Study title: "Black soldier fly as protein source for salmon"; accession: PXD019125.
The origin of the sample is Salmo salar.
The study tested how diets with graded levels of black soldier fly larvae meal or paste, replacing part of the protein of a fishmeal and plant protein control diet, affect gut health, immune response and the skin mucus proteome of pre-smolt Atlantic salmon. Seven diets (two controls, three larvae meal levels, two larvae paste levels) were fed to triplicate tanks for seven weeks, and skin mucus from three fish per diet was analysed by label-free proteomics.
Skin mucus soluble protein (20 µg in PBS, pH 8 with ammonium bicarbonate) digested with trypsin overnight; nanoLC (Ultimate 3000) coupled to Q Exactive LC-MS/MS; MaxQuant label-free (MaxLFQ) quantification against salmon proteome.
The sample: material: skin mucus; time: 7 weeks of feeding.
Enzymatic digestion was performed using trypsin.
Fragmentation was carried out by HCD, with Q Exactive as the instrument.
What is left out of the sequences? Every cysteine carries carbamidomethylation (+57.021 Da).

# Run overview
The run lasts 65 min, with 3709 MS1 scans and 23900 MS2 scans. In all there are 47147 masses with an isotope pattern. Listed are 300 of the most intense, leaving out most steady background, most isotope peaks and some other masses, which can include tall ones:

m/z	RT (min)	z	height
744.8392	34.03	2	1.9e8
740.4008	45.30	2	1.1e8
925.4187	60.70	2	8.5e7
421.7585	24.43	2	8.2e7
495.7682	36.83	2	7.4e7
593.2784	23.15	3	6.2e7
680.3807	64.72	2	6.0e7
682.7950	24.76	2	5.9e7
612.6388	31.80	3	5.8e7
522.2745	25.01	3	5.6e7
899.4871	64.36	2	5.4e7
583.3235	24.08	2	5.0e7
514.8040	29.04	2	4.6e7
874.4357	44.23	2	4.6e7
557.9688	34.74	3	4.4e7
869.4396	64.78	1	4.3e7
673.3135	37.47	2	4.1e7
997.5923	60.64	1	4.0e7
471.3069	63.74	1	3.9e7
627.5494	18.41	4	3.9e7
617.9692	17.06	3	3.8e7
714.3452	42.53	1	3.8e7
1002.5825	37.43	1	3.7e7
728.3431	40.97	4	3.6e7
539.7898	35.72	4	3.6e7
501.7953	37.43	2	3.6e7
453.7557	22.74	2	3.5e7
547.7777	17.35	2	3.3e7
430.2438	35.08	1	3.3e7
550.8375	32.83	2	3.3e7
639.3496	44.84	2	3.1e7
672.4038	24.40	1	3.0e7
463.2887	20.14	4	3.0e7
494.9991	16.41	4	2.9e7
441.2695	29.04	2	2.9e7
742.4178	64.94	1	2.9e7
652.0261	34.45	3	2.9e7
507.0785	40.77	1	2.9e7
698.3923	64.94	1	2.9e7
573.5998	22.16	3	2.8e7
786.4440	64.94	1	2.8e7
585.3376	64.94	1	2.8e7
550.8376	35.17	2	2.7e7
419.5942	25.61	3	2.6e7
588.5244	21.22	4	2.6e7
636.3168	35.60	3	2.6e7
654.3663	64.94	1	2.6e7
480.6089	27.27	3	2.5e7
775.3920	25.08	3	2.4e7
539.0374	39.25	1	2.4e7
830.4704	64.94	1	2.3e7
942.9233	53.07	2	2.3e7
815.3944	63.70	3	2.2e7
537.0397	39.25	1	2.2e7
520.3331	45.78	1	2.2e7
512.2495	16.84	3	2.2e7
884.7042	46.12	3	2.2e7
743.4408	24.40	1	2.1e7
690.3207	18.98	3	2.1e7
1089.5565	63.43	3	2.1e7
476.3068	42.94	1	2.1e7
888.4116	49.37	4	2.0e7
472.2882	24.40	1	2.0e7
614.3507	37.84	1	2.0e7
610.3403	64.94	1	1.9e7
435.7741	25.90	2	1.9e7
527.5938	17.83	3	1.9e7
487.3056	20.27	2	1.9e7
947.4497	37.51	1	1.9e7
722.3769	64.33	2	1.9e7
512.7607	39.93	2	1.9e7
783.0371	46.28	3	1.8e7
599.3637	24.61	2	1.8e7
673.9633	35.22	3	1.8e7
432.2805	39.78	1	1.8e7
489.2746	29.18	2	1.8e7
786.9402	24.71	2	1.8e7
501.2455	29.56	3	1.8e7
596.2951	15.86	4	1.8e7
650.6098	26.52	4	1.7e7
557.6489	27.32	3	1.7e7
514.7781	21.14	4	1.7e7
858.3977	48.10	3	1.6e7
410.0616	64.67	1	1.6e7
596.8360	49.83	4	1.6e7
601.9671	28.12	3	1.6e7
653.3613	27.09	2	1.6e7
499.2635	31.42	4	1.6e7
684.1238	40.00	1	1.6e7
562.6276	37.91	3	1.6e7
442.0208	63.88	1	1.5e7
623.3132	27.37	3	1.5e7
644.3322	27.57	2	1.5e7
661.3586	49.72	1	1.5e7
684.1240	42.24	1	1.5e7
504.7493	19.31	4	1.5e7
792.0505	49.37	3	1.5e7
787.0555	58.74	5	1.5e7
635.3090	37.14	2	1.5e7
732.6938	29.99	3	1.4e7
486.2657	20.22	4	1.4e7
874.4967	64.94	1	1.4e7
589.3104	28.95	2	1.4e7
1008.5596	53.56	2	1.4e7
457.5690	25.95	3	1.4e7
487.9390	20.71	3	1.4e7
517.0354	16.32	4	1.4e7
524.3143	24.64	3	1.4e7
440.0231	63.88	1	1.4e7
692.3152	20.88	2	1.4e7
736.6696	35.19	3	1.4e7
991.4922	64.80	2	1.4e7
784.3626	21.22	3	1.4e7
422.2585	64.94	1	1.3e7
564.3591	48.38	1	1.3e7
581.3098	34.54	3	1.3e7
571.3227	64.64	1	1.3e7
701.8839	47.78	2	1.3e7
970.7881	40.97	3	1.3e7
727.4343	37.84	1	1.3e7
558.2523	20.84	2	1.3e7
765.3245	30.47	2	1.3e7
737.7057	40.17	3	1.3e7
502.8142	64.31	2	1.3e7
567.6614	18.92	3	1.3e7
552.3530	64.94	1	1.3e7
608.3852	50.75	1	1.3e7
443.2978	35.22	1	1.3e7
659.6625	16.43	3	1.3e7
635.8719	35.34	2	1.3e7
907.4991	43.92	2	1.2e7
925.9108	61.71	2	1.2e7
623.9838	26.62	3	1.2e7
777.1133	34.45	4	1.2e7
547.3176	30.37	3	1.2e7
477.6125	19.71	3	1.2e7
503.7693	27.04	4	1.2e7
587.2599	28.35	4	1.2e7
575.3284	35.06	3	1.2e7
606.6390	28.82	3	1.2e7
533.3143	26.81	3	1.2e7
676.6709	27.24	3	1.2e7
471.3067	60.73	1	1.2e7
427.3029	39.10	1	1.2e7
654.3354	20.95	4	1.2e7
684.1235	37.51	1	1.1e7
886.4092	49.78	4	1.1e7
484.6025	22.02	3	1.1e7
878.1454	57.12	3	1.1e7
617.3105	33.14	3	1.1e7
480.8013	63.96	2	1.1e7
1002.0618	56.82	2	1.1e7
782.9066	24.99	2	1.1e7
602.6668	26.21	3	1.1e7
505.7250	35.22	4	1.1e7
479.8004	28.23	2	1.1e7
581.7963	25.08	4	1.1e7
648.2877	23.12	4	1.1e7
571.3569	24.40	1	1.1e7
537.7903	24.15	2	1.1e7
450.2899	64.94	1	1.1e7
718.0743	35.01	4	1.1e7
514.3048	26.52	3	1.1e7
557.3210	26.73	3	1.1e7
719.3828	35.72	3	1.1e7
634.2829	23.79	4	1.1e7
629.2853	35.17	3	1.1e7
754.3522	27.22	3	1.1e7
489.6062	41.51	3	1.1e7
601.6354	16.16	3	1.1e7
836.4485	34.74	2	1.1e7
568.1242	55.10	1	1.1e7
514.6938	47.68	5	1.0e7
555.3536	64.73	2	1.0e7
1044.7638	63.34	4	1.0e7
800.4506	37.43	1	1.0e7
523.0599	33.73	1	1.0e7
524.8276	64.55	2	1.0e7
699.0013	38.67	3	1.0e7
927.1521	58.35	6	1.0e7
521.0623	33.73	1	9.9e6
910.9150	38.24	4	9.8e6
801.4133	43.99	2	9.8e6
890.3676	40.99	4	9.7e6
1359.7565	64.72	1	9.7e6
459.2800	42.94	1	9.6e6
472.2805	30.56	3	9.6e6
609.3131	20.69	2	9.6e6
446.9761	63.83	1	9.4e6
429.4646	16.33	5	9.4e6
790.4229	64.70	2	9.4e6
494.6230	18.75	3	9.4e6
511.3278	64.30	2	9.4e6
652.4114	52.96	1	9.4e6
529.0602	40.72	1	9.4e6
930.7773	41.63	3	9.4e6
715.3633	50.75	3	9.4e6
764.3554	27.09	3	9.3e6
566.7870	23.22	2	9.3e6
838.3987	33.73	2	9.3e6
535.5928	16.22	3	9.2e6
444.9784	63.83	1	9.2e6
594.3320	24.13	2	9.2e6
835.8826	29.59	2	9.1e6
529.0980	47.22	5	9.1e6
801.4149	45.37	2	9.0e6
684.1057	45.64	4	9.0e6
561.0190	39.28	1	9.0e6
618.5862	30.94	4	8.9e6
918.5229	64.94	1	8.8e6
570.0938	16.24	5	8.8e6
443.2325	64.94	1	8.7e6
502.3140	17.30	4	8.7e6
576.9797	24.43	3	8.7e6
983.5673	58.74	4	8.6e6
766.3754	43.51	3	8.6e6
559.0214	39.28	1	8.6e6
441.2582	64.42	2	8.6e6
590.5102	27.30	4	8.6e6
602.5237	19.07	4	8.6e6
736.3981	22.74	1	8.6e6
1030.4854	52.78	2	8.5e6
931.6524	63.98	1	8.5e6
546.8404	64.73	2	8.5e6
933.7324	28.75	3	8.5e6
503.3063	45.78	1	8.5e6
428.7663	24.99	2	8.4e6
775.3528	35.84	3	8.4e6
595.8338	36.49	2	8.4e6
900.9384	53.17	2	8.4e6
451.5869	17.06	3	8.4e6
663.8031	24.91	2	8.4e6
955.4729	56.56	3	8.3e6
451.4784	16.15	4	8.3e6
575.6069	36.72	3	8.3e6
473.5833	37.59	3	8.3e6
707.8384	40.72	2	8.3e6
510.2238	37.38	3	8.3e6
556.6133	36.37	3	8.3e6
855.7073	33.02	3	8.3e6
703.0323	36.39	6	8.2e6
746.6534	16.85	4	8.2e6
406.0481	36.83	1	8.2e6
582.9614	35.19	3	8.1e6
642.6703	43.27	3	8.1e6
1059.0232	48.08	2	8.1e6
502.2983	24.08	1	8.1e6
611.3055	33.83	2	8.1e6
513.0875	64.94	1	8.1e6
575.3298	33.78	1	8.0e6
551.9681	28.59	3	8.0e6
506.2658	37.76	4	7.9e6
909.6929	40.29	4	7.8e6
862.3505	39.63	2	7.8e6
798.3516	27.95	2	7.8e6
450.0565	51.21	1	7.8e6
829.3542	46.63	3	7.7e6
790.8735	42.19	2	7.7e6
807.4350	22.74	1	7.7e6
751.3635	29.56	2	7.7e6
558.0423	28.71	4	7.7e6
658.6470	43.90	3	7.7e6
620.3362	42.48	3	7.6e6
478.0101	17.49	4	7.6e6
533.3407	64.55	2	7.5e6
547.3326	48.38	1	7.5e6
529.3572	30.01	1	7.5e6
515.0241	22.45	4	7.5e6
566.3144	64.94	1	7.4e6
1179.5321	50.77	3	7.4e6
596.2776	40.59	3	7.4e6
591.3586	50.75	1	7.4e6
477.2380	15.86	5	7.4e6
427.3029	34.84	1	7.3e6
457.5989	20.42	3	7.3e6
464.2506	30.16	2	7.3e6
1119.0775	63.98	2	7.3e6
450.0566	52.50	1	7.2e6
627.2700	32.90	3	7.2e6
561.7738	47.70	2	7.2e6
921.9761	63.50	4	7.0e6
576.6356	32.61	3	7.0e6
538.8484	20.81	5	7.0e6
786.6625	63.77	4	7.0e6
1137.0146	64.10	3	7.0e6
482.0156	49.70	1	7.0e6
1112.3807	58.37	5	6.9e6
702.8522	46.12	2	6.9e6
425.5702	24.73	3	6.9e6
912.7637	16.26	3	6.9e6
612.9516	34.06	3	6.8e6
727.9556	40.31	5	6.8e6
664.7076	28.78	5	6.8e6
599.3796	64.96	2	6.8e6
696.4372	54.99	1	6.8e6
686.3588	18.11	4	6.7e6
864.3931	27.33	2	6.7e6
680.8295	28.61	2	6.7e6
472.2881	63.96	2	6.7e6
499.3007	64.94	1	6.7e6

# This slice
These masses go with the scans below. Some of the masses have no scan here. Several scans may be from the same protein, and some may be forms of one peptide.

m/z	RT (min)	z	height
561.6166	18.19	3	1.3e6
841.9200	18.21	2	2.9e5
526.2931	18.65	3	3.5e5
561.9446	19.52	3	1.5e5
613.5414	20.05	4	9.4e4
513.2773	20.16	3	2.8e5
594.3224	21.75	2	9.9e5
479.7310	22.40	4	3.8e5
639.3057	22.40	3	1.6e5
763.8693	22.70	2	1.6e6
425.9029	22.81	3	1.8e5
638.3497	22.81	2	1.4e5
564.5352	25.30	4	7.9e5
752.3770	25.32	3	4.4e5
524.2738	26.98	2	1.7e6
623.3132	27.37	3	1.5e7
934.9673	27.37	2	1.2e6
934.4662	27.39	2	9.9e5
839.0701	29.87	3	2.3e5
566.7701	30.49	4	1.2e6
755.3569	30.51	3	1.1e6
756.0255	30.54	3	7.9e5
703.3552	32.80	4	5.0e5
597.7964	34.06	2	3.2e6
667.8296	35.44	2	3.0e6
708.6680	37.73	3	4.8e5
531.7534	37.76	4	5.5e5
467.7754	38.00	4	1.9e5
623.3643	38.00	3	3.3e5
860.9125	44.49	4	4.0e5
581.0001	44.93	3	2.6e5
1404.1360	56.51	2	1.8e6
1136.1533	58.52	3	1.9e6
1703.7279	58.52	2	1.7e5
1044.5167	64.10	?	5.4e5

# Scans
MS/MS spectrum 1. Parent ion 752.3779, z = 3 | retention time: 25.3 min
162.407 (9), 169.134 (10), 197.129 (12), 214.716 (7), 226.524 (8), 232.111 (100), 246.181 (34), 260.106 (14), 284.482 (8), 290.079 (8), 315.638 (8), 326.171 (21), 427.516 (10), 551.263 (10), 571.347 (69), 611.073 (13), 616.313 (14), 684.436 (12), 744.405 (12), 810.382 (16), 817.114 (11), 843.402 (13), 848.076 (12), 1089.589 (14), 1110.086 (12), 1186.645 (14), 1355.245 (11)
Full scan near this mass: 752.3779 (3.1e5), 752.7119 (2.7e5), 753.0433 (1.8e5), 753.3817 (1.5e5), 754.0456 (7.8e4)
Best hit: CVKYTCEKPGGQYIPVEVK 90%
Source protein: LOW QUALITY PROTEIN: intestinal mucin-like protein (LOC106597983, A0ABM3E201)
Ions assigned: {"169.134": "int. PV-CO", "197.129": "int. PV", "232.111": "a2", "246.181": "y2", "260.106": "b2", "290.079": "int. CE", "326.171": "int. PVE", "551.263": "b4", "571.347": "y5", "616.313": "int. PGGQYI", "1089.589": "y10", "1186.645": "y11"}

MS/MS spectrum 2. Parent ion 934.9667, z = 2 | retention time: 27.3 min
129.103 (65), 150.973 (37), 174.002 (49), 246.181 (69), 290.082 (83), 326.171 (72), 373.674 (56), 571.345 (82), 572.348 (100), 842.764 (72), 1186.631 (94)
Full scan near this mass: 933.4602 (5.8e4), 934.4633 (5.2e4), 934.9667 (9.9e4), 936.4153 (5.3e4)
Best hit: YTCEKPGGQYIPVEVK with an M+1 precursor 60%
Source protein: LOW QUALITY PROTEIN: intestinal mucin-like protein (LOC106597983, A0ABM3E201), if the peptide is right
Ions assigned: {"129.103": "y1-H2O", "246.181": "y2", "326.171": "int. PVE", "571.345": "y5", "572.348": "y5+i", "1186.631": "y11"}

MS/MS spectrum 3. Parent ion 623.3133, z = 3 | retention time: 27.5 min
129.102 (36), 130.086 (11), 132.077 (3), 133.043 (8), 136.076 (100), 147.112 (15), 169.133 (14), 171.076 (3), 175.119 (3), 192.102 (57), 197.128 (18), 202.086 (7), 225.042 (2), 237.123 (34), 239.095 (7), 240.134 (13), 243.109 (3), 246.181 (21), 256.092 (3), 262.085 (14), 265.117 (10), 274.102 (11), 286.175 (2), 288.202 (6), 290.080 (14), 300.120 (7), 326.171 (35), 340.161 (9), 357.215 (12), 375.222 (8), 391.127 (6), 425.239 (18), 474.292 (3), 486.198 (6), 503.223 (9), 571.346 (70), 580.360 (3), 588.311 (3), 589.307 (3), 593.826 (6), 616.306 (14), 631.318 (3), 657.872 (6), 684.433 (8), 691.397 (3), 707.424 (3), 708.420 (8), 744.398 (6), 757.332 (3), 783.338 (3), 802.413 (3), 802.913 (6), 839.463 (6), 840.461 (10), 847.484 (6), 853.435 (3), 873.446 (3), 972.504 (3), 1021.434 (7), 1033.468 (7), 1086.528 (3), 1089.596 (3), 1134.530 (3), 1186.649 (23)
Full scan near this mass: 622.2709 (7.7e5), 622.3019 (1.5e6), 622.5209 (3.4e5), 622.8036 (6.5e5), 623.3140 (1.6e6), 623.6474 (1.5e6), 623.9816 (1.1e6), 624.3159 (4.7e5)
Against scan 1, this peptide measures about 387.19 Da lighter. Recurring here: scan 1's y2, y5, y10 and y11.
Best hit: YTCEKPGGQYIPVEVK 99%
Source protein: LOW QUALITY PROTEIN: intestinal mucin-like protein (LOC106597983, A0ABM3E201)
Ions assigned: {"129.102": "y1-H2O", "130.086": "y1-NH3", "133.043": "imm(C(cam))", "136.076": "imm(Y)", "147.112": "y1", "169.133": "int. PV-CO", "197.128": "int. PV", "237.123": "a2", "243.109": "int. GGQ", "246.181": "y2", "262.085": "int. TC", "265.117": "b2", "286.175": "y5²⁺", "290.080": "int. CE", "326.171": "int. PVE", "340.161": "int. PGGQ", "357.215": "y3-H2O", "375.222": "y3", "391.127": "int. TCE", "425.239": "int. PVEV", "474.292": "y4", "503.223": "int. PGGQY", "571.346": "y5", "593.826": "y11²⁺", "616.306": "int. PGGQYI", "657.872": "y12²⁺", "684.433": "y6", "802.413": "y14²⁺", "802.913": "y14²⁺+i", "847.484": "y7", "1021.434": "b9", "1089.596": "y10", "1186.649": "y11"}

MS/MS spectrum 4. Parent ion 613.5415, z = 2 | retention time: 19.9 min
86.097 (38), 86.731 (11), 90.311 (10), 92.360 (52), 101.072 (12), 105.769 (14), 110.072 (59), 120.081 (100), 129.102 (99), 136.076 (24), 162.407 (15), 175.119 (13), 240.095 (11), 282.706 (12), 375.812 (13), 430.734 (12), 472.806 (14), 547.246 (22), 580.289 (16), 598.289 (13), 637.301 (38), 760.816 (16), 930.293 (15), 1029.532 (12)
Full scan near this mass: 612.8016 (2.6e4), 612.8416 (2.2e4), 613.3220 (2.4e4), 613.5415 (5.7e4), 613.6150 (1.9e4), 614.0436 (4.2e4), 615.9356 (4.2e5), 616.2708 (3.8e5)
Best hit: no reliable match

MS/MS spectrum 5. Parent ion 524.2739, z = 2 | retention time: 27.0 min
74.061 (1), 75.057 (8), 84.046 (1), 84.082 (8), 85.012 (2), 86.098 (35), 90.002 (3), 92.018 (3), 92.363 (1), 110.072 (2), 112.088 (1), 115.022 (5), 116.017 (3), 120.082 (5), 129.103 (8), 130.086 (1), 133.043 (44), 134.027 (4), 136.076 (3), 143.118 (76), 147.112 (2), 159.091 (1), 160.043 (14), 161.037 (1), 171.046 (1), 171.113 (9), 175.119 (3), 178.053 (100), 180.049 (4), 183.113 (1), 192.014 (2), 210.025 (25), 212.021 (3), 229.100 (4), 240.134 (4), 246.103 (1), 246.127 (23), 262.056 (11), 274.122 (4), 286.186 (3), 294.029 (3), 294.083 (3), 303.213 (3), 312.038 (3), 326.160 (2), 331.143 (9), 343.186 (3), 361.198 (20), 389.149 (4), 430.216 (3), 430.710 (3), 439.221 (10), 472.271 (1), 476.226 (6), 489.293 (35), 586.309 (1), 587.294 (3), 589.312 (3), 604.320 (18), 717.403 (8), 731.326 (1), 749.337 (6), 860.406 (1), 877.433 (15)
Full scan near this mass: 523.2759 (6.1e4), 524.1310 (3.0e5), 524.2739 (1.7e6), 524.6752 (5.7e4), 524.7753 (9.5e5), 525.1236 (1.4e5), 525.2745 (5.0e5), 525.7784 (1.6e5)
Best hit: GICIDWRK 99%
Source protein: LOW QUALITY PROTEIN: intestinal mucin-like protein (LOC106597983, A0ABM3E201)
Ions assigned: {"84.082": "imm(K-NH3)", "86.098": "imm(L/I)", "112.088": "imm(R-NH3)", "129.103": "y1-H2O", "130.086": "y1-NH3", "133.043": "imm(C(cam))", "143.118": "a2", "147.112": "y1", "159.091": "imm(W)", "171.113": "b2", "246.127": "int. IC-CO", "274.122": "int. IC", "286.186": "y2-NH3", "303.213": "y2", "331.143": "b3", "343.186": "int. WR", "389.149": "int. CID", "430.216": "y6-H2O²⁺", "430.710": "y6-NH3²⁺", "439.221": "y6²⁺", "472.271": "y3-NH3", "489.293": "y3", "586.309": "y4-H2O", "587.294": "y4-NH3", "604.320": "y4", "717.403": "y5", "860.406": "y6-NH3", "877.433": "y6"}

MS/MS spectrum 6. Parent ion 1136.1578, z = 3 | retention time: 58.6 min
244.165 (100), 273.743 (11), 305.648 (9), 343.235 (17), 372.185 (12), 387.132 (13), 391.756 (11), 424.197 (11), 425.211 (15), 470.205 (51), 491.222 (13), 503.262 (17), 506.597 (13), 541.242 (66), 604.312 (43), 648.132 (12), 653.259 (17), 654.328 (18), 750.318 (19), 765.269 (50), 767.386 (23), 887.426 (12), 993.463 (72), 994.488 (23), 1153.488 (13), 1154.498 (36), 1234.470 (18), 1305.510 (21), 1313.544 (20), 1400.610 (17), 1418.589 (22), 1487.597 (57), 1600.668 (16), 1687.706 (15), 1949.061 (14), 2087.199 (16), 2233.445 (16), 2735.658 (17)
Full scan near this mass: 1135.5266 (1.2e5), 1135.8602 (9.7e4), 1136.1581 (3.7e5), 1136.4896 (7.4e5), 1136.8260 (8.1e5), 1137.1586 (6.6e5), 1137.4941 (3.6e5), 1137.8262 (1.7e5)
Best hit: VMMDCQPGWEAIISTSISSCCPEYTCVPK 99%
Source protein: LOW QUALITY PROTEIN: intestinal mucin-like protein (LOC106597983, A0ABM3E201)
Ions assigned: {"244.165": "y2", "343.235": "y3", "387.132": "int. CPE", "470.205": "int. PGWE", "503.262": "y4", "541.242": "int. PGWEA", "604.312": "y5", "654.328": "int. PGWEAI", "765.269": "b6", "767.386": "y6", "993.463": "y8", "1153.488": "y9", "1234.470": "b10", "1305.510": "b11", "1313.544": "y10", "1418.589": "b12", "1487.597": "y12", "1600.668": "y13", "1687.706": "y14"}

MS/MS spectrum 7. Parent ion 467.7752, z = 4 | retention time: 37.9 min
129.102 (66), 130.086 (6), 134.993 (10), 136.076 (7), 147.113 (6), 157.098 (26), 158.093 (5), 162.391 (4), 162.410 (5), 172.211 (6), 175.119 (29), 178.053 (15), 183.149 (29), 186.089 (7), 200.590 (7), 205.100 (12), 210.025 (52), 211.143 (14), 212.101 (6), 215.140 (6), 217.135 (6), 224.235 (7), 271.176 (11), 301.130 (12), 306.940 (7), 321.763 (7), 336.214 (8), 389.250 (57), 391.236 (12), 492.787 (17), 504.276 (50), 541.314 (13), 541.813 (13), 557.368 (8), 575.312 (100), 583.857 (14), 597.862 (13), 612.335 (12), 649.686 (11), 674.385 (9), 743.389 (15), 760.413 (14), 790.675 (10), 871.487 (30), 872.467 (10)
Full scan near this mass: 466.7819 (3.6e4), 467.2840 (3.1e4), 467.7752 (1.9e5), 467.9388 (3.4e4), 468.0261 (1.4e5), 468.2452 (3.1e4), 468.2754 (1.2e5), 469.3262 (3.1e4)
Best hit: KQGGLGAMKIPLVADTLR 99%
Source protein: thioredoxin-dependent peroxiredoxin (TDX, B5XAN1)
Ions assigned: {"158.093": "y1-NH3", "175.119": "y1", "183.149": "int. IP-CO", "186.089": "int. QG", "211.143": "int. IP", "215.140": "int. TL", "271.176": "y2-NH3", "389.250": "y3", "492.787": "b10²⁺", "504.276": "y4", "541.314": "b6", "575.312": "y5", "597.862": "b12²⁺", "612.335": "b7", "674.385": "y6", "743.389": "b8", "871.487": "b9"}

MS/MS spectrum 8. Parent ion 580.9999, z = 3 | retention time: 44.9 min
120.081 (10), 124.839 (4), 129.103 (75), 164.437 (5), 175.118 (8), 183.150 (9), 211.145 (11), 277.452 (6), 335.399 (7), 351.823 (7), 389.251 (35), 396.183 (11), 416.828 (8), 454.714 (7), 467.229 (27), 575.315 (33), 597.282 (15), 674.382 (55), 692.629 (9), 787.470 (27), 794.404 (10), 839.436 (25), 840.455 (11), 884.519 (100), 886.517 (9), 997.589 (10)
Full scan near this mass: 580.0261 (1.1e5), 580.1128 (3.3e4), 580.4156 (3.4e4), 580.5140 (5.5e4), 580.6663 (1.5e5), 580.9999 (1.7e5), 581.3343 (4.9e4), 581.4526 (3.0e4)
Best hit: QGGLGAMKIPLVADTLR with an M+1 precursor 90%
Source protein: thioredoxin-dependent peroxiredoxin (TDX, B5XAN1)
Ions assigned: {"175.118": "y1", "183.150": "int. IP-CO", "211.145": "int. IP", "389.251": "y3", "396.183": "b5-NH3", "467.229": "b6-NH3", "575.315": "y5", "597.282": "b7-H2O", "674.382": "y6", "787.470": "y7", "839.436": "b9-NH3", "884.519": "y8"}

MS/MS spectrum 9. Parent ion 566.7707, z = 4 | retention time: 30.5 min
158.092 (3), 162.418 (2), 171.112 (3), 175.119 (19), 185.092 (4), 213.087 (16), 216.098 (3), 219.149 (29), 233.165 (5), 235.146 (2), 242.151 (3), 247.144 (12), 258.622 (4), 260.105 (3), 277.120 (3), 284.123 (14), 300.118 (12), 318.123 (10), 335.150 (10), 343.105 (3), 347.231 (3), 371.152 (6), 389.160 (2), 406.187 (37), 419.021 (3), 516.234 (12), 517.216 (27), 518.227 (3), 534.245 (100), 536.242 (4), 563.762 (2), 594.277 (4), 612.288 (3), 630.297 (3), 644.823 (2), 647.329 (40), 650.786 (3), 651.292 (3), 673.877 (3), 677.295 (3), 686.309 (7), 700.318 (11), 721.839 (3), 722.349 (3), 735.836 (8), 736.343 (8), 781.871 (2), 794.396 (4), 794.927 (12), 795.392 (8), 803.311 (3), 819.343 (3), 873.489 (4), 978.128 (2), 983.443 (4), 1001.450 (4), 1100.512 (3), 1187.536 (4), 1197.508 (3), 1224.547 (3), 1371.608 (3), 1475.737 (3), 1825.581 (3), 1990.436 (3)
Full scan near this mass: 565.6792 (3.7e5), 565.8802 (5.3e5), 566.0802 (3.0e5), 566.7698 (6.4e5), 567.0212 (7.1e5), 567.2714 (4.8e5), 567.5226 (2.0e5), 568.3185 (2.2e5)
Best hit: VFEECHKAVSPDAFIQACR 99%
Source protein: LOW QUALITY PROTEIN: intestinal mucin-like protein (LOC106597983, A0ABM3E201)
Ions assigned: {"158.092": "y1-NH3", "171.112": "int. AV", "175.119": "y1", "185.092": "int. SP", "213.087": "int. PD", "219.149": "a2", "242.151": "int. IQ", "247.144": "b2", "277.120": "int. FE", "284.123": "int. PDA", "300.118": "int. SPD", "318.123": "y2-NH3", "335.150": "y2", "389.160": "y3-NH3", "406.187": "y3", "516.234": "y4-H2O", "517.216": "y4-NH3", "534.245": "y4", "594.277": "b10²⁺", "630.297": "y16³⁺", "647.329": "y5", "700.318": "b12²⁺", "735.836": "b13²⁺", "736.343": "b13²⁺+i", "794.396": "y6", "983.443": "b8-H2O", "1001.450": "b8", "1100.512": "b9"}

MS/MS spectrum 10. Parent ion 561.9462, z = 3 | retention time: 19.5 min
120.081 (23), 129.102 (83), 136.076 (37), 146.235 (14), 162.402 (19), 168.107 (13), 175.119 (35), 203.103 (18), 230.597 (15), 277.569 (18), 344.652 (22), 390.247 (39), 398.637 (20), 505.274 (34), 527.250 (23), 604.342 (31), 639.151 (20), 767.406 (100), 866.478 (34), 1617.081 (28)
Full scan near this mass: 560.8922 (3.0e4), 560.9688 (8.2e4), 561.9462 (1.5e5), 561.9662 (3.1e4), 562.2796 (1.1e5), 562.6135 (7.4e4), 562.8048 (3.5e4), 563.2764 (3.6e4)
Best hit: SGETTENVVYVN[+0.9840]SKR 90%
Source protein: LOW QUALITY PROTEIN: intestinal mucin-like protein (LOC106597983, A0ABM3E201)
Ions assigned: {"136.076": "imm(Y)", "175.119": "y1", "203.103": "int. TT", "390.247": "y3", "505.274": "y4", "604.342": "y5", "767.406": "y6", "866.478": "y7"}

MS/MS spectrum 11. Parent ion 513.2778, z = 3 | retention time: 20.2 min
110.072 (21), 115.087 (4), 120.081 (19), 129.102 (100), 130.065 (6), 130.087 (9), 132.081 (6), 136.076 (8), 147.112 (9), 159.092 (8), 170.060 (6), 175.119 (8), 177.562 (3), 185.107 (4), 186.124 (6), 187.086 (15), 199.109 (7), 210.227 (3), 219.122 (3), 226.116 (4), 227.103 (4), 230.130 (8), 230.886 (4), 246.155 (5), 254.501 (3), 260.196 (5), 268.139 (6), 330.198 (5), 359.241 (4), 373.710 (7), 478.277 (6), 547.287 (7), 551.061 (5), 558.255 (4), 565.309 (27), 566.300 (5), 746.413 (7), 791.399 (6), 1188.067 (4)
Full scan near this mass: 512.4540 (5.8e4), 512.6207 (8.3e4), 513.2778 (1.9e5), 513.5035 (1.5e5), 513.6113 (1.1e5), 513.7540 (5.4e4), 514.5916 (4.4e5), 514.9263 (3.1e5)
Best hit: no reliable match

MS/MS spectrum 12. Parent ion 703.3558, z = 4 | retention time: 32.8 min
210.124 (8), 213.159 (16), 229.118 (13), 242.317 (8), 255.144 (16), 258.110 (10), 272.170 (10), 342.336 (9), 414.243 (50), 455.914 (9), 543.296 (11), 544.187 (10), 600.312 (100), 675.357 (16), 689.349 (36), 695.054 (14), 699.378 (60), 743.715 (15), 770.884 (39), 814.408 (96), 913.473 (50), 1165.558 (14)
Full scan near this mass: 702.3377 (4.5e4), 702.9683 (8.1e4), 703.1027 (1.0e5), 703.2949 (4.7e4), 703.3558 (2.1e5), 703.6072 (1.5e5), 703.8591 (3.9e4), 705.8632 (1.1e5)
Best hit: IVTAEKHPDADSLYVEQVDVGEAAPR with an M+1 precursor 90%
Source protein: Aminoacyl tRNA synthase complex-interacting multifunctional protein 1 isoform X1 (aimp1a, A0ABM3F697)
Ions assigned: {"213.159": "b2", "229.118": "int. VE", "255.144": "y2-NH3", "258.110": "int. EQ", "272.170": "y2", "414.243": "y4", "543.296": "y5", "600.312": "y6", "689.349": "b13²⁺", "699.378": "y7", "770.884": "b14²⁺", "814.408": "y8", "913.473": "y9"}

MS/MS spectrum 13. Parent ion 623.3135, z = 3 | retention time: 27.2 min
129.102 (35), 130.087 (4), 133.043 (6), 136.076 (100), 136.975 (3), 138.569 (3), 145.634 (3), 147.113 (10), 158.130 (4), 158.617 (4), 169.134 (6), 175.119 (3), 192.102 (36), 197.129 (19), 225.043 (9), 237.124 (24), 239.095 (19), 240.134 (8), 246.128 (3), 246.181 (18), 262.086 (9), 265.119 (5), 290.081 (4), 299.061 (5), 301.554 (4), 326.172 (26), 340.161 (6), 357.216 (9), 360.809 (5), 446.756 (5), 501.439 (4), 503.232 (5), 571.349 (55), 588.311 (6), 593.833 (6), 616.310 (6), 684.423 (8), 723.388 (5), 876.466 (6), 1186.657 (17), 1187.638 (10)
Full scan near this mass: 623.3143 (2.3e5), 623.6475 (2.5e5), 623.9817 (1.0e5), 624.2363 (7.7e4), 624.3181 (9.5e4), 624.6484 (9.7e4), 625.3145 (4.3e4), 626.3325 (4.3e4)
The same precursor as scan 3 and at about the same time. Shared peaks include that scan's b2, y1, y2, y5, y6, y11 and y11²⁺.
Best hit: YTCEKPGGQYIPVEVK 90%
Source protein: LOW QUALITY PROTEIN: intestinal mucin-like protein (LOC106597983, A0ABM3E201)
Ions assigned: {"129.102": "y1-H2O", "130.087": "y1-NH3", "133.043": "imm(C(cam))", "136.076": "imm(Y)", "147.113": "y1", "169.134": "int. PV-CO", "197.129": "int. PV", "237.124": "a2", "246.181": "y2", "262.086": "int. TC", "265.119": "b2", "290.081": "int. CE", "326.172": "int. PVE", "340.161": "int. PGGQ", "357.216": "y3-H2O", "571.349": "y5", "593.833": "y11²⁺", "616.310": "int. PGGQYI", "684.423": "y6", "1186.657": "y11"}

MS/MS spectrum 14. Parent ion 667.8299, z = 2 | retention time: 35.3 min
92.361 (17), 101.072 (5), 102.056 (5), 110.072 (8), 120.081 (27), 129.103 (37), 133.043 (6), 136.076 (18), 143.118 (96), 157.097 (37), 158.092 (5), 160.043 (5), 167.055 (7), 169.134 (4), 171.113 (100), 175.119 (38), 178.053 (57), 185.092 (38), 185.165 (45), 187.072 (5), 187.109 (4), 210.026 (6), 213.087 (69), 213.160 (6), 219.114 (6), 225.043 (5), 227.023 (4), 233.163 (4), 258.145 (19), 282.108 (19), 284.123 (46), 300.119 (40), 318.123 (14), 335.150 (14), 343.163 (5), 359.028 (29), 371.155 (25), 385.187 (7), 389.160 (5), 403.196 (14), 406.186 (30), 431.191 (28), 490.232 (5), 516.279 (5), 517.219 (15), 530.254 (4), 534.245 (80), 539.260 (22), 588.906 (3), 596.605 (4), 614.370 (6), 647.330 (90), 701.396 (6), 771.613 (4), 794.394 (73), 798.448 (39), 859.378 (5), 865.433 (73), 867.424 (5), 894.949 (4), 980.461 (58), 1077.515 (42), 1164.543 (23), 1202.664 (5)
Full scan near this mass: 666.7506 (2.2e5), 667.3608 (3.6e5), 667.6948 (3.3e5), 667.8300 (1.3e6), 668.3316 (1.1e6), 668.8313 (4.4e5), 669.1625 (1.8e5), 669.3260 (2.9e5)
Relative to scan 9, the neutral mass is about 929.41 Da lighter. Recurring here: that scan's y1, y2, y3, y4, y5 and y6.
Best hit: AVSPDAFIQACR 99%
Source protein: LOW QUALITY PROTEIN: intestinal mucin-like protein (LOC106597983, A0ABM3E201)
Ions assigned: {"101.072": "imm(Q)", "120.081": "imm(F)", "133.043": "imm(C(cam))", "143.118": "a2", "157.097": "int. SP-CO", "158.092": "y1-NH3", "171.113": "b2", "175.119": "y1", "185.092": "int. SP", "187.072": "int. DA", "187.109": "int. VS", "213.087": "int. PD", "219.114": "int. AF", "258.145": "b3", "282.108": "int. SPD-H2O", "284.123": "int. PDA", "300.119": "int. SPD", "318.123": "y2-NH3", "335.150": "y2", "371.155": "int. SPDA", "389.160": "y3-NH3", "406.186": "y3", "431.191": "int. PDAF", "517.219": "y4-NH3", "530.254": "y9-H2O²⁺", "534.245": "y4", "539.260": "y9²⁺", "647.330": "y5", "794.394": "y6", "865.433": "y7", "980.461": "y8", "1077.515": "y9", "1164.543": "y10"}

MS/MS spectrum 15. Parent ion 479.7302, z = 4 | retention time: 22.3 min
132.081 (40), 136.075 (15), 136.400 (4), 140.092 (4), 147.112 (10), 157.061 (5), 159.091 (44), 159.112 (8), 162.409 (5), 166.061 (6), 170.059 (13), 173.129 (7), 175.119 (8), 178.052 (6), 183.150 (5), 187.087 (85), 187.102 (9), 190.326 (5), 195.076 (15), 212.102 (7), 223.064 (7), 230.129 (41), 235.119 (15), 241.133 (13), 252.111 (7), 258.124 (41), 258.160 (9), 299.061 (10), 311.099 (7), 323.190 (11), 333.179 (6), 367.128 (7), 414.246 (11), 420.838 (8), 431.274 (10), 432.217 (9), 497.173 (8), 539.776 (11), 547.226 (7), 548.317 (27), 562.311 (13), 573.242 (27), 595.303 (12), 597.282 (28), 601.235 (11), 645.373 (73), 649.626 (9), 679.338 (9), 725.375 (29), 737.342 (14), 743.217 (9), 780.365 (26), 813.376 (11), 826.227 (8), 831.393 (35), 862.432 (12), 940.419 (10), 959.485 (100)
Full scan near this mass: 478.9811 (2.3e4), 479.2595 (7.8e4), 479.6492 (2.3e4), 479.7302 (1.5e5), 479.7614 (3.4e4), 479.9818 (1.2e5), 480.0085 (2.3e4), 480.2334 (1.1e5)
Best hit: AWVSDFNHPHYMAGRK 99%
Source protein: Cytosolic non-specific dipeptidase (LOC106588296, A0A1S3PZH2)
Ions assigned: {"136.075": "imm(Y)", "147.112": "y1", "159.091": "imm(W)", "230.129": "a2", "258.124": "b2", "414.246": "y4-NH3", "431.274": "y4", "562.311": "y5", "597.282": "y10-NH3²⁺", "679.338": "y11²⁺", "725.375": "y6", "780.365": "y13²⁺", "862.432": "y7", "959.485": "y8"}

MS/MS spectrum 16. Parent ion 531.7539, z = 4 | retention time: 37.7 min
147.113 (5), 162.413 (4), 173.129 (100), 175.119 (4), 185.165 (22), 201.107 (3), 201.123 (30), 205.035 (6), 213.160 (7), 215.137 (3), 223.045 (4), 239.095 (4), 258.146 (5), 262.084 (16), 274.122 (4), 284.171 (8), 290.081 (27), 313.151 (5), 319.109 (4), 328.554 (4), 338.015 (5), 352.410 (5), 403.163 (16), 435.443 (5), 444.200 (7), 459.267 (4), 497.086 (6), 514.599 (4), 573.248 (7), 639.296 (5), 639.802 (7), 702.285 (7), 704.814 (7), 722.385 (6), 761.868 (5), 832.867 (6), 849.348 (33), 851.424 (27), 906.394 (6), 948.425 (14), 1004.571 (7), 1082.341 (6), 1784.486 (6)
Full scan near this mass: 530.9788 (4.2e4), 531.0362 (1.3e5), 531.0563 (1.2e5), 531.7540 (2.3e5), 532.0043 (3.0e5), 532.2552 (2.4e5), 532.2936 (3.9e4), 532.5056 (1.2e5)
Best hit: TVICEIMNSKVFEECHK 99%
Source protein: LOW QUALITY PROTEIN: intestinal mucin-like protein (LOC106597983, A0ABM3E201)
Ions assigned: {"147.113": "y1", "173.129": "a2", "185.165": "int. VI-CO", "201.123": "b2", "213.160": "int. VI", "262.084": "int. CE-CO", "274.122": "int. IC", "284.171": "y2", "290.081": "int. CE", "403.163": "int. ICE", "444.200": "y3", "573.248": "y4", "639.296": "y10²⁺", "639.802": "y10²⁺+i", "702.285": "y5", "704.814": "y11²⁺", "849.348": "y6", "948.425": "y7"}

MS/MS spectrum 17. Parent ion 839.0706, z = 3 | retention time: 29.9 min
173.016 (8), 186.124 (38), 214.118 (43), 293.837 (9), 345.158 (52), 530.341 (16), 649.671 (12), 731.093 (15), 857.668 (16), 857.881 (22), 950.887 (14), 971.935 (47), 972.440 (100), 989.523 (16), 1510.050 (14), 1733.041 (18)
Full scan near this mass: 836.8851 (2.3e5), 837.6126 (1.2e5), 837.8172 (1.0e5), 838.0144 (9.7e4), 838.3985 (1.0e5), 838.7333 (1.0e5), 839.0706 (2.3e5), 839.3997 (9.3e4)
Best hit: NVMLLPMGSSDDGAHSQNEKLNR with an M+2 precursor 60%
Source protein: Cytosolic non-specific dipeptidase (LOC106588296, A0A1S3PZH2), if the peptide is right
Ions assigned: {"186.124": "a2", "214.118": "b2", "345.158": "b3", "530.341": "y4", "857.881": "y16²⁺", "971.935": "y18²⁺", "972.440": "y18²⁺+i"}

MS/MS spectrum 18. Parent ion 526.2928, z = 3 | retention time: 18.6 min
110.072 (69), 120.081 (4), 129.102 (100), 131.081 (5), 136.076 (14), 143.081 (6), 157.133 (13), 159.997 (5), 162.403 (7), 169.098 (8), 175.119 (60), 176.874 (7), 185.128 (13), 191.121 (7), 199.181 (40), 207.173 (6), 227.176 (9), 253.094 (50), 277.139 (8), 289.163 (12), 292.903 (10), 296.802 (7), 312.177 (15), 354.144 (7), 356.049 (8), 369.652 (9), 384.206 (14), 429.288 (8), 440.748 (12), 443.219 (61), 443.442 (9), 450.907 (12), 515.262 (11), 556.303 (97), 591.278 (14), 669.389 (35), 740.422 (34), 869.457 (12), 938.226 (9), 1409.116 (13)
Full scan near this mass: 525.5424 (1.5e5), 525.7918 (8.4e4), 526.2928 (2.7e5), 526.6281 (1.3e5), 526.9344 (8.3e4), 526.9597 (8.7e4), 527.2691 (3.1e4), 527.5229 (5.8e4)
Best hit: LLHDTKEAILMHR 99%
Source protein: Cytosolic non-specific dipeptidase (LOC106588296, A0A1S3PZH2)
Ions assigned: {"110.072": "imm(H)", "157.133": "int. AI-CO", "175.119": "y1", "185.128": "int. AI", "199.181": "a2", "227.176": "b2", "253.094": "int. HD", "312.177": "y2", "443.219": "y3", "450.907": "y11³⁺", "556.303": "y4", "669.389": "y5", "740.422": "y6"}

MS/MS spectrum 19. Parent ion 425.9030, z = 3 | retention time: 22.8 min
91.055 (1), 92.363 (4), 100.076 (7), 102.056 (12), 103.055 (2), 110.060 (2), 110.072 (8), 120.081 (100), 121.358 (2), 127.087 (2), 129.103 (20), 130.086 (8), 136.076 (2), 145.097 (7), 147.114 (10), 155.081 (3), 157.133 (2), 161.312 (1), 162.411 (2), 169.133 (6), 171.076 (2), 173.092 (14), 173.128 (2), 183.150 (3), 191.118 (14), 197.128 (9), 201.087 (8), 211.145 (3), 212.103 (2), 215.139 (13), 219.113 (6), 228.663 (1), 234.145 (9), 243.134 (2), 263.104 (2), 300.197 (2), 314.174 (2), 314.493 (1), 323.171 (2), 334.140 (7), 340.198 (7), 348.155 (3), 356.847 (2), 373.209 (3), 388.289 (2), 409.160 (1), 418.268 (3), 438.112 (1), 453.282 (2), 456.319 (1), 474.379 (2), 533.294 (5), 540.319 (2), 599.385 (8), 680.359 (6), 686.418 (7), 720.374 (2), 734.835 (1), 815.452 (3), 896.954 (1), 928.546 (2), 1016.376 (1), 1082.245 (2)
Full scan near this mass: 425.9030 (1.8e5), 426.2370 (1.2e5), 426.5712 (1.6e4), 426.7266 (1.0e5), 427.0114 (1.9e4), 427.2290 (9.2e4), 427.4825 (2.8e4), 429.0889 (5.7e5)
Best hit: FAELESPNKLK 99%
Source protein: Cytosolic non-specific dipeptidase (LOC106588296, A0A1S3PZH2)
Ions assigned: {"102.056": "imm(E)", "120.081": "imm(F)", "129.103": "y1-H2O", "130.086": "y1-NH3", "147.114": "y1", "173.092": "int. AE-CO", "191.118": "a2", "201.087": "int. AE", "212.103": "int. PN", "215.139": "int. EL-CO", "219.113": "b2", "243.134": "int. EL", "300.197": "y5²⁺", "340.198": "int. PNK", "348.155": "b3", "388.289": "y3", "453.282": "int. PNKL", "599.385": "y5", "686.418": "y6", "815.452": "y7", "928.546": "y8"}

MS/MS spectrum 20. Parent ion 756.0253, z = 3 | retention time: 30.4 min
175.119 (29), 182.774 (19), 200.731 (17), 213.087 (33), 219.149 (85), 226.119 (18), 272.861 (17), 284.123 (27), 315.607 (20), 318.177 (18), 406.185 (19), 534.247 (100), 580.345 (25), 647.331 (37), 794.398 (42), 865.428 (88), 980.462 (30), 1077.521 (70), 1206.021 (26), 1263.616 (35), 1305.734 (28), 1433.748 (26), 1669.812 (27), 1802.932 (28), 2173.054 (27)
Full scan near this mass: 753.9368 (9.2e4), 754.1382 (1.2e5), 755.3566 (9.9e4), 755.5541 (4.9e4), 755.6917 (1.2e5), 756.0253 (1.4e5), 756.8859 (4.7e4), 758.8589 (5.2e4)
Best hit: VFEECHKAVSPDAFIQACR with an M+2 precursor 99%
Source protein: LOW QUALITY PROTEIN: intestinal mucin-like protein (LOC106597983, A0ABM3E201)
Ions assigned: {"175.119": "y1", "213.087": "int. PD", "219.149": "a2", "284.123": "int. PDA", "406.185": "y3", "534.247": "y4", "647.331": "y5", "794.398": "y6", "865.428": "y7", "980.462": "y8", "1077.521": "y9", "1263.616": "y11"}

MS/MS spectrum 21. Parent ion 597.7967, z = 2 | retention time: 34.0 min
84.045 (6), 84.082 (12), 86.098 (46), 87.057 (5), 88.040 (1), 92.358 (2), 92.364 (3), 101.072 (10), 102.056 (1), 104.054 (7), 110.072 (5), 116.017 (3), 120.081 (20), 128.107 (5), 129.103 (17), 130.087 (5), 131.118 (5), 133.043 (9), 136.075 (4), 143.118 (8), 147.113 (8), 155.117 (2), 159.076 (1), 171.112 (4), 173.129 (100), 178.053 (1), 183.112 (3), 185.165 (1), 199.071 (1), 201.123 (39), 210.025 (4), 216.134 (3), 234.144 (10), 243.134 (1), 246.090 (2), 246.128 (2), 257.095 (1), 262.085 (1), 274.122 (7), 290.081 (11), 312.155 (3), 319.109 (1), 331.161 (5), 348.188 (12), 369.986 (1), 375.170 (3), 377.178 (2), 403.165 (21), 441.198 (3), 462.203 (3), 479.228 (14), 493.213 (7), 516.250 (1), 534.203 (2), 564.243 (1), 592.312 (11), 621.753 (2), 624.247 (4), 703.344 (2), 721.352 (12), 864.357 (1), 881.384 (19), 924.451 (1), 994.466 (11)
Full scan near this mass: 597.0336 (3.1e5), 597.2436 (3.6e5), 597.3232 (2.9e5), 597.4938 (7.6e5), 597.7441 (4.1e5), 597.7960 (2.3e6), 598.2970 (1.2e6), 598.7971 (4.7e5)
Best hit: TVICEIMNSK 99%
Source protein: LOW QUALITY PROTEIN: intestinal mucin-like protein (LOC106597983, A0ABM3E201)
Ions assigned: {"84.045": "imm(E-H2O)", "84.082": "imm(K-NH3)", "86.098": "imm(L/I)", "87.057": "imm(N)", "102.056": "imm(E)", "104.054": "imm(M)", "129.103": "y1-H2O", "130.087": "y1-NH3", "133.043": "imm(C(cam))", "147.113": "y1", "173.129": "a2", "183.112": "b2-H2O", "201.123": "b2", "216.134": "y2-H2O", "234.144": "y2", "243.134": "int. EI", "246.090": "int. MN", "246.128": "int. IC-CO", "262.085": "int. CE-CO", "274.122": "int. IC", "290.081": "int. CE", "331.161": "y3-NH3", "348.188": "y3", "403.165": "int. ICE", "441.198": "y7²⁺", "462.203": "y4-NH3", "479.228": "y4", "516.250": "int. ICEI", "534.203": "int. CEIM", "592.312": "y5", "703.344": "y6-H2O", "721.352": "y6", "864.357": "y7-NH3", "881.384": "y7", "994.466": "y8"}

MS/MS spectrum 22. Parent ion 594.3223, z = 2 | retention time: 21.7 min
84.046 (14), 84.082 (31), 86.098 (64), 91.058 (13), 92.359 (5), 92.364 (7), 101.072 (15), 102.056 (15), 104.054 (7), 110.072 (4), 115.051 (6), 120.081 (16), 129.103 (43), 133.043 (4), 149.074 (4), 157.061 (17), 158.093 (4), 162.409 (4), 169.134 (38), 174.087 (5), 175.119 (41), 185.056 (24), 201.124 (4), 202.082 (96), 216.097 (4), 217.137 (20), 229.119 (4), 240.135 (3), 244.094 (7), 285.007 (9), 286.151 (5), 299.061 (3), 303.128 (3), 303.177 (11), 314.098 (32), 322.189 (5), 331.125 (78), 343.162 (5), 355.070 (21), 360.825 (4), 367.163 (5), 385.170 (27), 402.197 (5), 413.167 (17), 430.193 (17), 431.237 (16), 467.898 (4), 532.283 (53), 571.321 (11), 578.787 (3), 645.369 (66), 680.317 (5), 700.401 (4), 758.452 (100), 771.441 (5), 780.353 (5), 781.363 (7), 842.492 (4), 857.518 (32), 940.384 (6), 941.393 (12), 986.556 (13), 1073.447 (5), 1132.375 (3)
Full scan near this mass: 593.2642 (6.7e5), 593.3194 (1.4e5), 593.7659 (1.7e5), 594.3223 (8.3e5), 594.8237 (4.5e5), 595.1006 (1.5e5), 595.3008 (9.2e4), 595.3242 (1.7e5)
Best hit: SNEVILTQQR 99%
Source protein: LOW QUALITY PROTEIN: intestinal mucin-like protein (LOC106597983, A0ABM3E201)
Ions assigned: {"84.046": "imm(E-H2O)", "86.098": "imm(L/I)", "101.072": "imm(Q)", "102.056": "imm(E)", "158.093": "y1-NH3", "174.087": "a2", "175.119": "y1", "185.056": "b2-NH3", "201.124": "int. EV-CO", "202.082": "b2", "216.097": "int. NE-CO", "229.119": "int. EV", "244.094": "int. NE", "286.151": "y2-NH3", "303.128": "a3", "303.177": "y2", "314.098": "b3-NH3", "331.125": "b3", "343.162": "int. NEV", "402.197": "a4", "413.167": "b4-NH3", "430.193": "b4", "431.237": "y3", "532.283": "y4", "645.369": "y5", "758.452": "y6", "857.518": "y7", "986.556": "y8"}

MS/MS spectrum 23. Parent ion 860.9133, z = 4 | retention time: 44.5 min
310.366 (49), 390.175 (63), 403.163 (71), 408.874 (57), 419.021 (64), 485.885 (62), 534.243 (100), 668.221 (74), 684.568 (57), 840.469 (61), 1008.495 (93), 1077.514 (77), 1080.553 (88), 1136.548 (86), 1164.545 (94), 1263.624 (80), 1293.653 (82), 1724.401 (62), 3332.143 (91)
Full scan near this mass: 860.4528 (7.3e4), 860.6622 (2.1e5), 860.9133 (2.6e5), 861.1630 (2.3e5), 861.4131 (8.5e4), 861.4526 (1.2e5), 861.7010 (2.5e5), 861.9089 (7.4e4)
Best hit: TVICEIMNSKVFEECHKAVSPDAFIQACR with an M+1 precursor 60%
Source protein: LOW QUALITY PROTEIN: intestinal mucin-like protein (LOC106597983, A0ABM3E201), if the peptide is right
Ions assigned: {"403.163": "int. ICE", "534.243": "y4", "1077.514": "y9", "1164.545": "y10", "1263.624": "y11"}

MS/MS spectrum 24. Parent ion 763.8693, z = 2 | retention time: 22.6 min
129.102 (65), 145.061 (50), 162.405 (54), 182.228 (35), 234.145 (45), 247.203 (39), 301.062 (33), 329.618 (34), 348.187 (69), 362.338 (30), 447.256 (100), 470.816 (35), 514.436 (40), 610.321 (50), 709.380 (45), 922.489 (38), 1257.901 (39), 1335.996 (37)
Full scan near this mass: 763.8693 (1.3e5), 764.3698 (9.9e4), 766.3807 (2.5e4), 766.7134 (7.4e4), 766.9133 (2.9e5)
Compared with scan 10, this peptide measures about 157.09 Da lighter. Moved by the same mass: that scan's y4 to 348.187 (y3 here), y5 to 447.256 (y4 here), y6 to 610.321 (y5 here), y7 to 709.380 (y6 here).
Best hit: SGETTENVVYVNSK 99%
Source protein: LOW QUALITY PROTEIN: intestinal mucin-like protein (LOC106597983, A0ABM3E201)
Ions assigned: {"129.102": "y1-H2O", "145.061": "b2", "234.145": "y2", "348.187": "y3", "447.256": "y4", "610.321": "y5", "709.380": "y6"}

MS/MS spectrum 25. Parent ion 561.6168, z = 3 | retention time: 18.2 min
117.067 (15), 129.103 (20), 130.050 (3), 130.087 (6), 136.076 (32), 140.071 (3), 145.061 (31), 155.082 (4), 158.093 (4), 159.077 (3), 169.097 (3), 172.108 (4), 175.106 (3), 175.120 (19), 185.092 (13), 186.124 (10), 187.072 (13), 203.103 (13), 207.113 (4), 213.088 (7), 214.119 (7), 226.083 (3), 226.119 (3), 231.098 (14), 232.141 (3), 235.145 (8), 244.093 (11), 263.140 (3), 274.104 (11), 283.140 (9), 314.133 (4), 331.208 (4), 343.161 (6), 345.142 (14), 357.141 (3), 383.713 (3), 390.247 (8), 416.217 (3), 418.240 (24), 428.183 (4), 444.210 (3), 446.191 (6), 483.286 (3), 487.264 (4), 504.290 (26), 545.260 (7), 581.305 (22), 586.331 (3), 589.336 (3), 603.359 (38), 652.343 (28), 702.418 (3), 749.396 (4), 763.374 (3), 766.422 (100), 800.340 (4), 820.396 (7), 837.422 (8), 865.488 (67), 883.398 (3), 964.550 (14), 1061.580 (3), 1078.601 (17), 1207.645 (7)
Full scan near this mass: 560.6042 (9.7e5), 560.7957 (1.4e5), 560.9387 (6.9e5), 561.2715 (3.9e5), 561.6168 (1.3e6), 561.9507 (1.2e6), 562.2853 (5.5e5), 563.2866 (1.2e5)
Against scan 10, the neutral mass is about 0.99 Da lighter. Shared peaks include that scan's y1 and y3. Shifted by that mass: that scan's y4 to 504.290, y5 to 603.359, y6 to 766.422, y7 to 865.488.
Best hit: SGETTENVVYVNSKR 99%
Source protein: LOW QUALITY PROTEIN: intestinal mucin-like protein (LOC106597983, A0ABM3E201)
Ions assigned: {"117.067": "a2", "136.076": "imm(Y)", "145.061": "b2", "158.093": "y1-NH3", "159.077": "int. GE-CO", "175.106": "int. TT-CO", "175.120": "y1", "185.092": "int. TT-H2O", "186.124": "int. NV-CO", "187.072": "int. GE", "203.103": "int. TT", "213.088": "int. ET-H2O", "214.119": "int. NV", "226.083": "int. EN-H2O", "231.098": "int. ET", "235.145": "int. VY-CO", "244.093": "int. EN", "263.140": "int. VY", "274.104": "b3", "343.161": "int. ENV", "345.142": "int. TEN", "357.141": "b4-H2O", "383.713": "y6²⁺", "390.247": "y3", "444.210": "int. TENV", "446.191": "int. TTEN", "487.264": "y4-NH3", "504.290": "y4", "586.331": "y5-NH3", "603.359": "y5", "749.396": "y6-NH3", "766.422": "y6", "800.340": "b8-H2O", "865.488": "y7", "964.550": "y8", "1061.580": "y9-NH3", "1078.601": "y9", "1207.645": "y10"}
Looks chimeric with: DKDQTTGPGQAYSVGR [z=3] - y2 232.141, y3 331.208, y4 418.240, y5 581.305, y6 652.343, y8 837.422

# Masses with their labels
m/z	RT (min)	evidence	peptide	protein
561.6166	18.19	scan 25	SGETTENVVYVNSKR	LOW QUALITY PROTEIN: intestinal mucin-like protein (A0ABM3E201)
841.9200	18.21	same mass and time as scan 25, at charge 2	SGETTENVVYVNSKR	LOW QUALITY PROTEIN: intestinal mucin-like protein (A0ABM3E201)
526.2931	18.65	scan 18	LLHDTKEAILMHR	Cytosolic non-specific dipeptidase (A0A1S3PZH2)
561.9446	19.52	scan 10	SGETTENVVYVN[+0.9840]SKR	LOW QUALITY PROTEIN: intestinal mucin-like protein (A0ABM3E201)
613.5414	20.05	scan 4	unknown	-
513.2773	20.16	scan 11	unknown	-
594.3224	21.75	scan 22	SNEVILTQQR	LOW QUALITY PROTEIN: intestinal mucin-like protein (A0ABM3E201)
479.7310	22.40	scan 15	AWVSDFNHPHYMAGRK	Cytosolic non-specific dipeptidase (A0A1S3PZH2)
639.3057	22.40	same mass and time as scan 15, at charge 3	AWVSDFNHPHYMAGRK	Cytosolic non-specific dipeptidase (A0A1S3PZH2)
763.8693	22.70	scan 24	SGETTENVVYVNSK	LOW QUALITY PROTEIN: intestinal mucin-like protein (A0ABM3E201)
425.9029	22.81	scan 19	FAELESPNKLK	Cytosolic non-specific dipeptidase (A0A1S3PZH2)
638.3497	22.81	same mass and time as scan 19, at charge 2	FAELESPNKLK	Cytosolic non-specific dipeptidase (A0A1S3PZH2)
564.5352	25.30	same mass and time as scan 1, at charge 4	CVKYTCEKPGGQYIPVEVK	LOW QUALITY PROTEIN: intestinal mucin-like protein (A0ABM3E201)
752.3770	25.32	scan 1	CVKYTCEKPGGQYIPVEVK	LOW QUALITY PROTEIN: intestinal mucin-like protein (A0ABM3E201)
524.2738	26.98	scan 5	GICIDWRK	LOW QUALITY PROTEIN: intestinal mucin-like protein (A0ABM3E201)
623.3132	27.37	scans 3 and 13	YTCEKPGGQYIPVEVK	LOW QUALITY PROTEIN: intestinal mucin-like protein (A0ABM3E201)
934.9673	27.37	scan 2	YTCEKPGGQYIPVEVK with an M+1 precursor (uncertain)	LOW QUALITY PROTEIN: intestinal mucin-like protein (A0ABM3E201), if the peptide is right
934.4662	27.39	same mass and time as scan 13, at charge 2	YTCEKPGGQYIPVEVK	LOW QUALITY PROTEIN: intestinal mucin-like protein (A0ABM3E201)
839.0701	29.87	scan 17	NVMLLPMGSSDDGAHSQNEKLNR with an M+2 precursor (uncertain)	Cytosolic non-specific dipeptidase (A0A1S3PZH2), if the peptide is right
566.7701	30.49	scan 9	VFEECHKAVSPDAFIQACR	LOW QUALITY PROTEIN: intestinal mucin-like protein (A0ABM3E201)
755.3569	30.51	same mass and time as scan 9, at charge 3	VFEECHKAVSPDAFIQACR	LOW QUALITY PROTEIN: intestinal mucin-like protein (A0ABM3E201)
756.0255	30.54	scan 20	VFEECHKAVSPDAFIQACR with an M+2 precursor	LOW QUALITY PROTEIN: intestinal mucin-like protein (A0ABM3E201)
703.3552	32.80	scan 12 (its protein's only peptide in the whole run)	IVTAEKHPDADSLYVEQVDVGEAAPR with an M+1 precursor	aimp1a (rests on one peptide)
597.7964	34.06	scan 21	TVICEIMNSK	LOW QUALITY PROTEIN: intestinal mucin-like protein (A0ABM3E201)
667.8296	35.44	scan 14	AVSPDAFIQACR	LOW QUALITY PROTEIN: intestinal mucin-like protein (A0ABM3E201)
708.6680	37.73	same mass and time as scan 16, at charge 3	TVICEIMNSKVFEECHK	LOW QUALITY PROTEIN: intestinal mucin-like protein (A0ABM3E201)
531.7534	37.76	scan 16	TVICEIMNSKVFEECHK	LOW QUALITY PROTEIN: intestinal mucin-like protein (A0ABM3E201)
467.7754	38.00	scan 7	KQGGLGAMKIPLVADTLR	TDX
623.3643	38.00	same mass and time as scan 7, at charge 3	KQGGLGAMKIPLVADTLR	TDX
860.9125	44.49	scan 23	TVICEIMNSKVFEECHKAVSPDAFIQACR with an M+1 precursor (uncertain)	LOW QUALITY PROTEIN: intestinal mucin-like protein (A0ABM3E201), if the peptide is right
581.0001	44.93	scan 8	QGGLGAMKIPLVADTLR with an M+1 precursor	TDX
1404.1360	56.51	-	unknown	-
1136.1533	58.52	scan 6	VMMDCQPGWEAIISTSISSCCPEYTCVPK	LOW QUALITY PROTEIN: intestinal mucin-like protein (A0ABM3E201)
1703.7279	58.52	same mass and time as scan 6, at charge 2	VMMDCQPGWEAIISTSISSCCPEYTCVPK	LOW QUALITY PROTEIN: intestinal mucin-like protein (A0ABM3E201)
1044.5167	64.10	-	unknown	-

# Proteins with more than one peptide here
- Scans 1, 3, 5, 6, 9, 10, 13, 14, 16, 20, 21, 22, 24 and 25: 11 peptides of LOW QUALITY PROTEIN: intestinal mucin-like protein (LOC106597983, A0ABM3E201). These scans cover residues 358-382, 495-523, 548-555, 702-730 and 827-845 of its 983 residues. Scans 2 and 23 may belong here too.
- Scans 7 and 8: 2 peptides of thioredoxin-dependent peroxiredoxin (TDX, B5XAN1). These scans cover residues 93-110 of its 203 residues.
- Scans 15, 18 and 19: 3 peptides of Cytosolic non-specific dipeptidase (LOC106588296, A0A1S3PZH2). These scans cover residues 296-308, 365-375 and 384-399 of its 474 residues. Scan 17 may belong here too.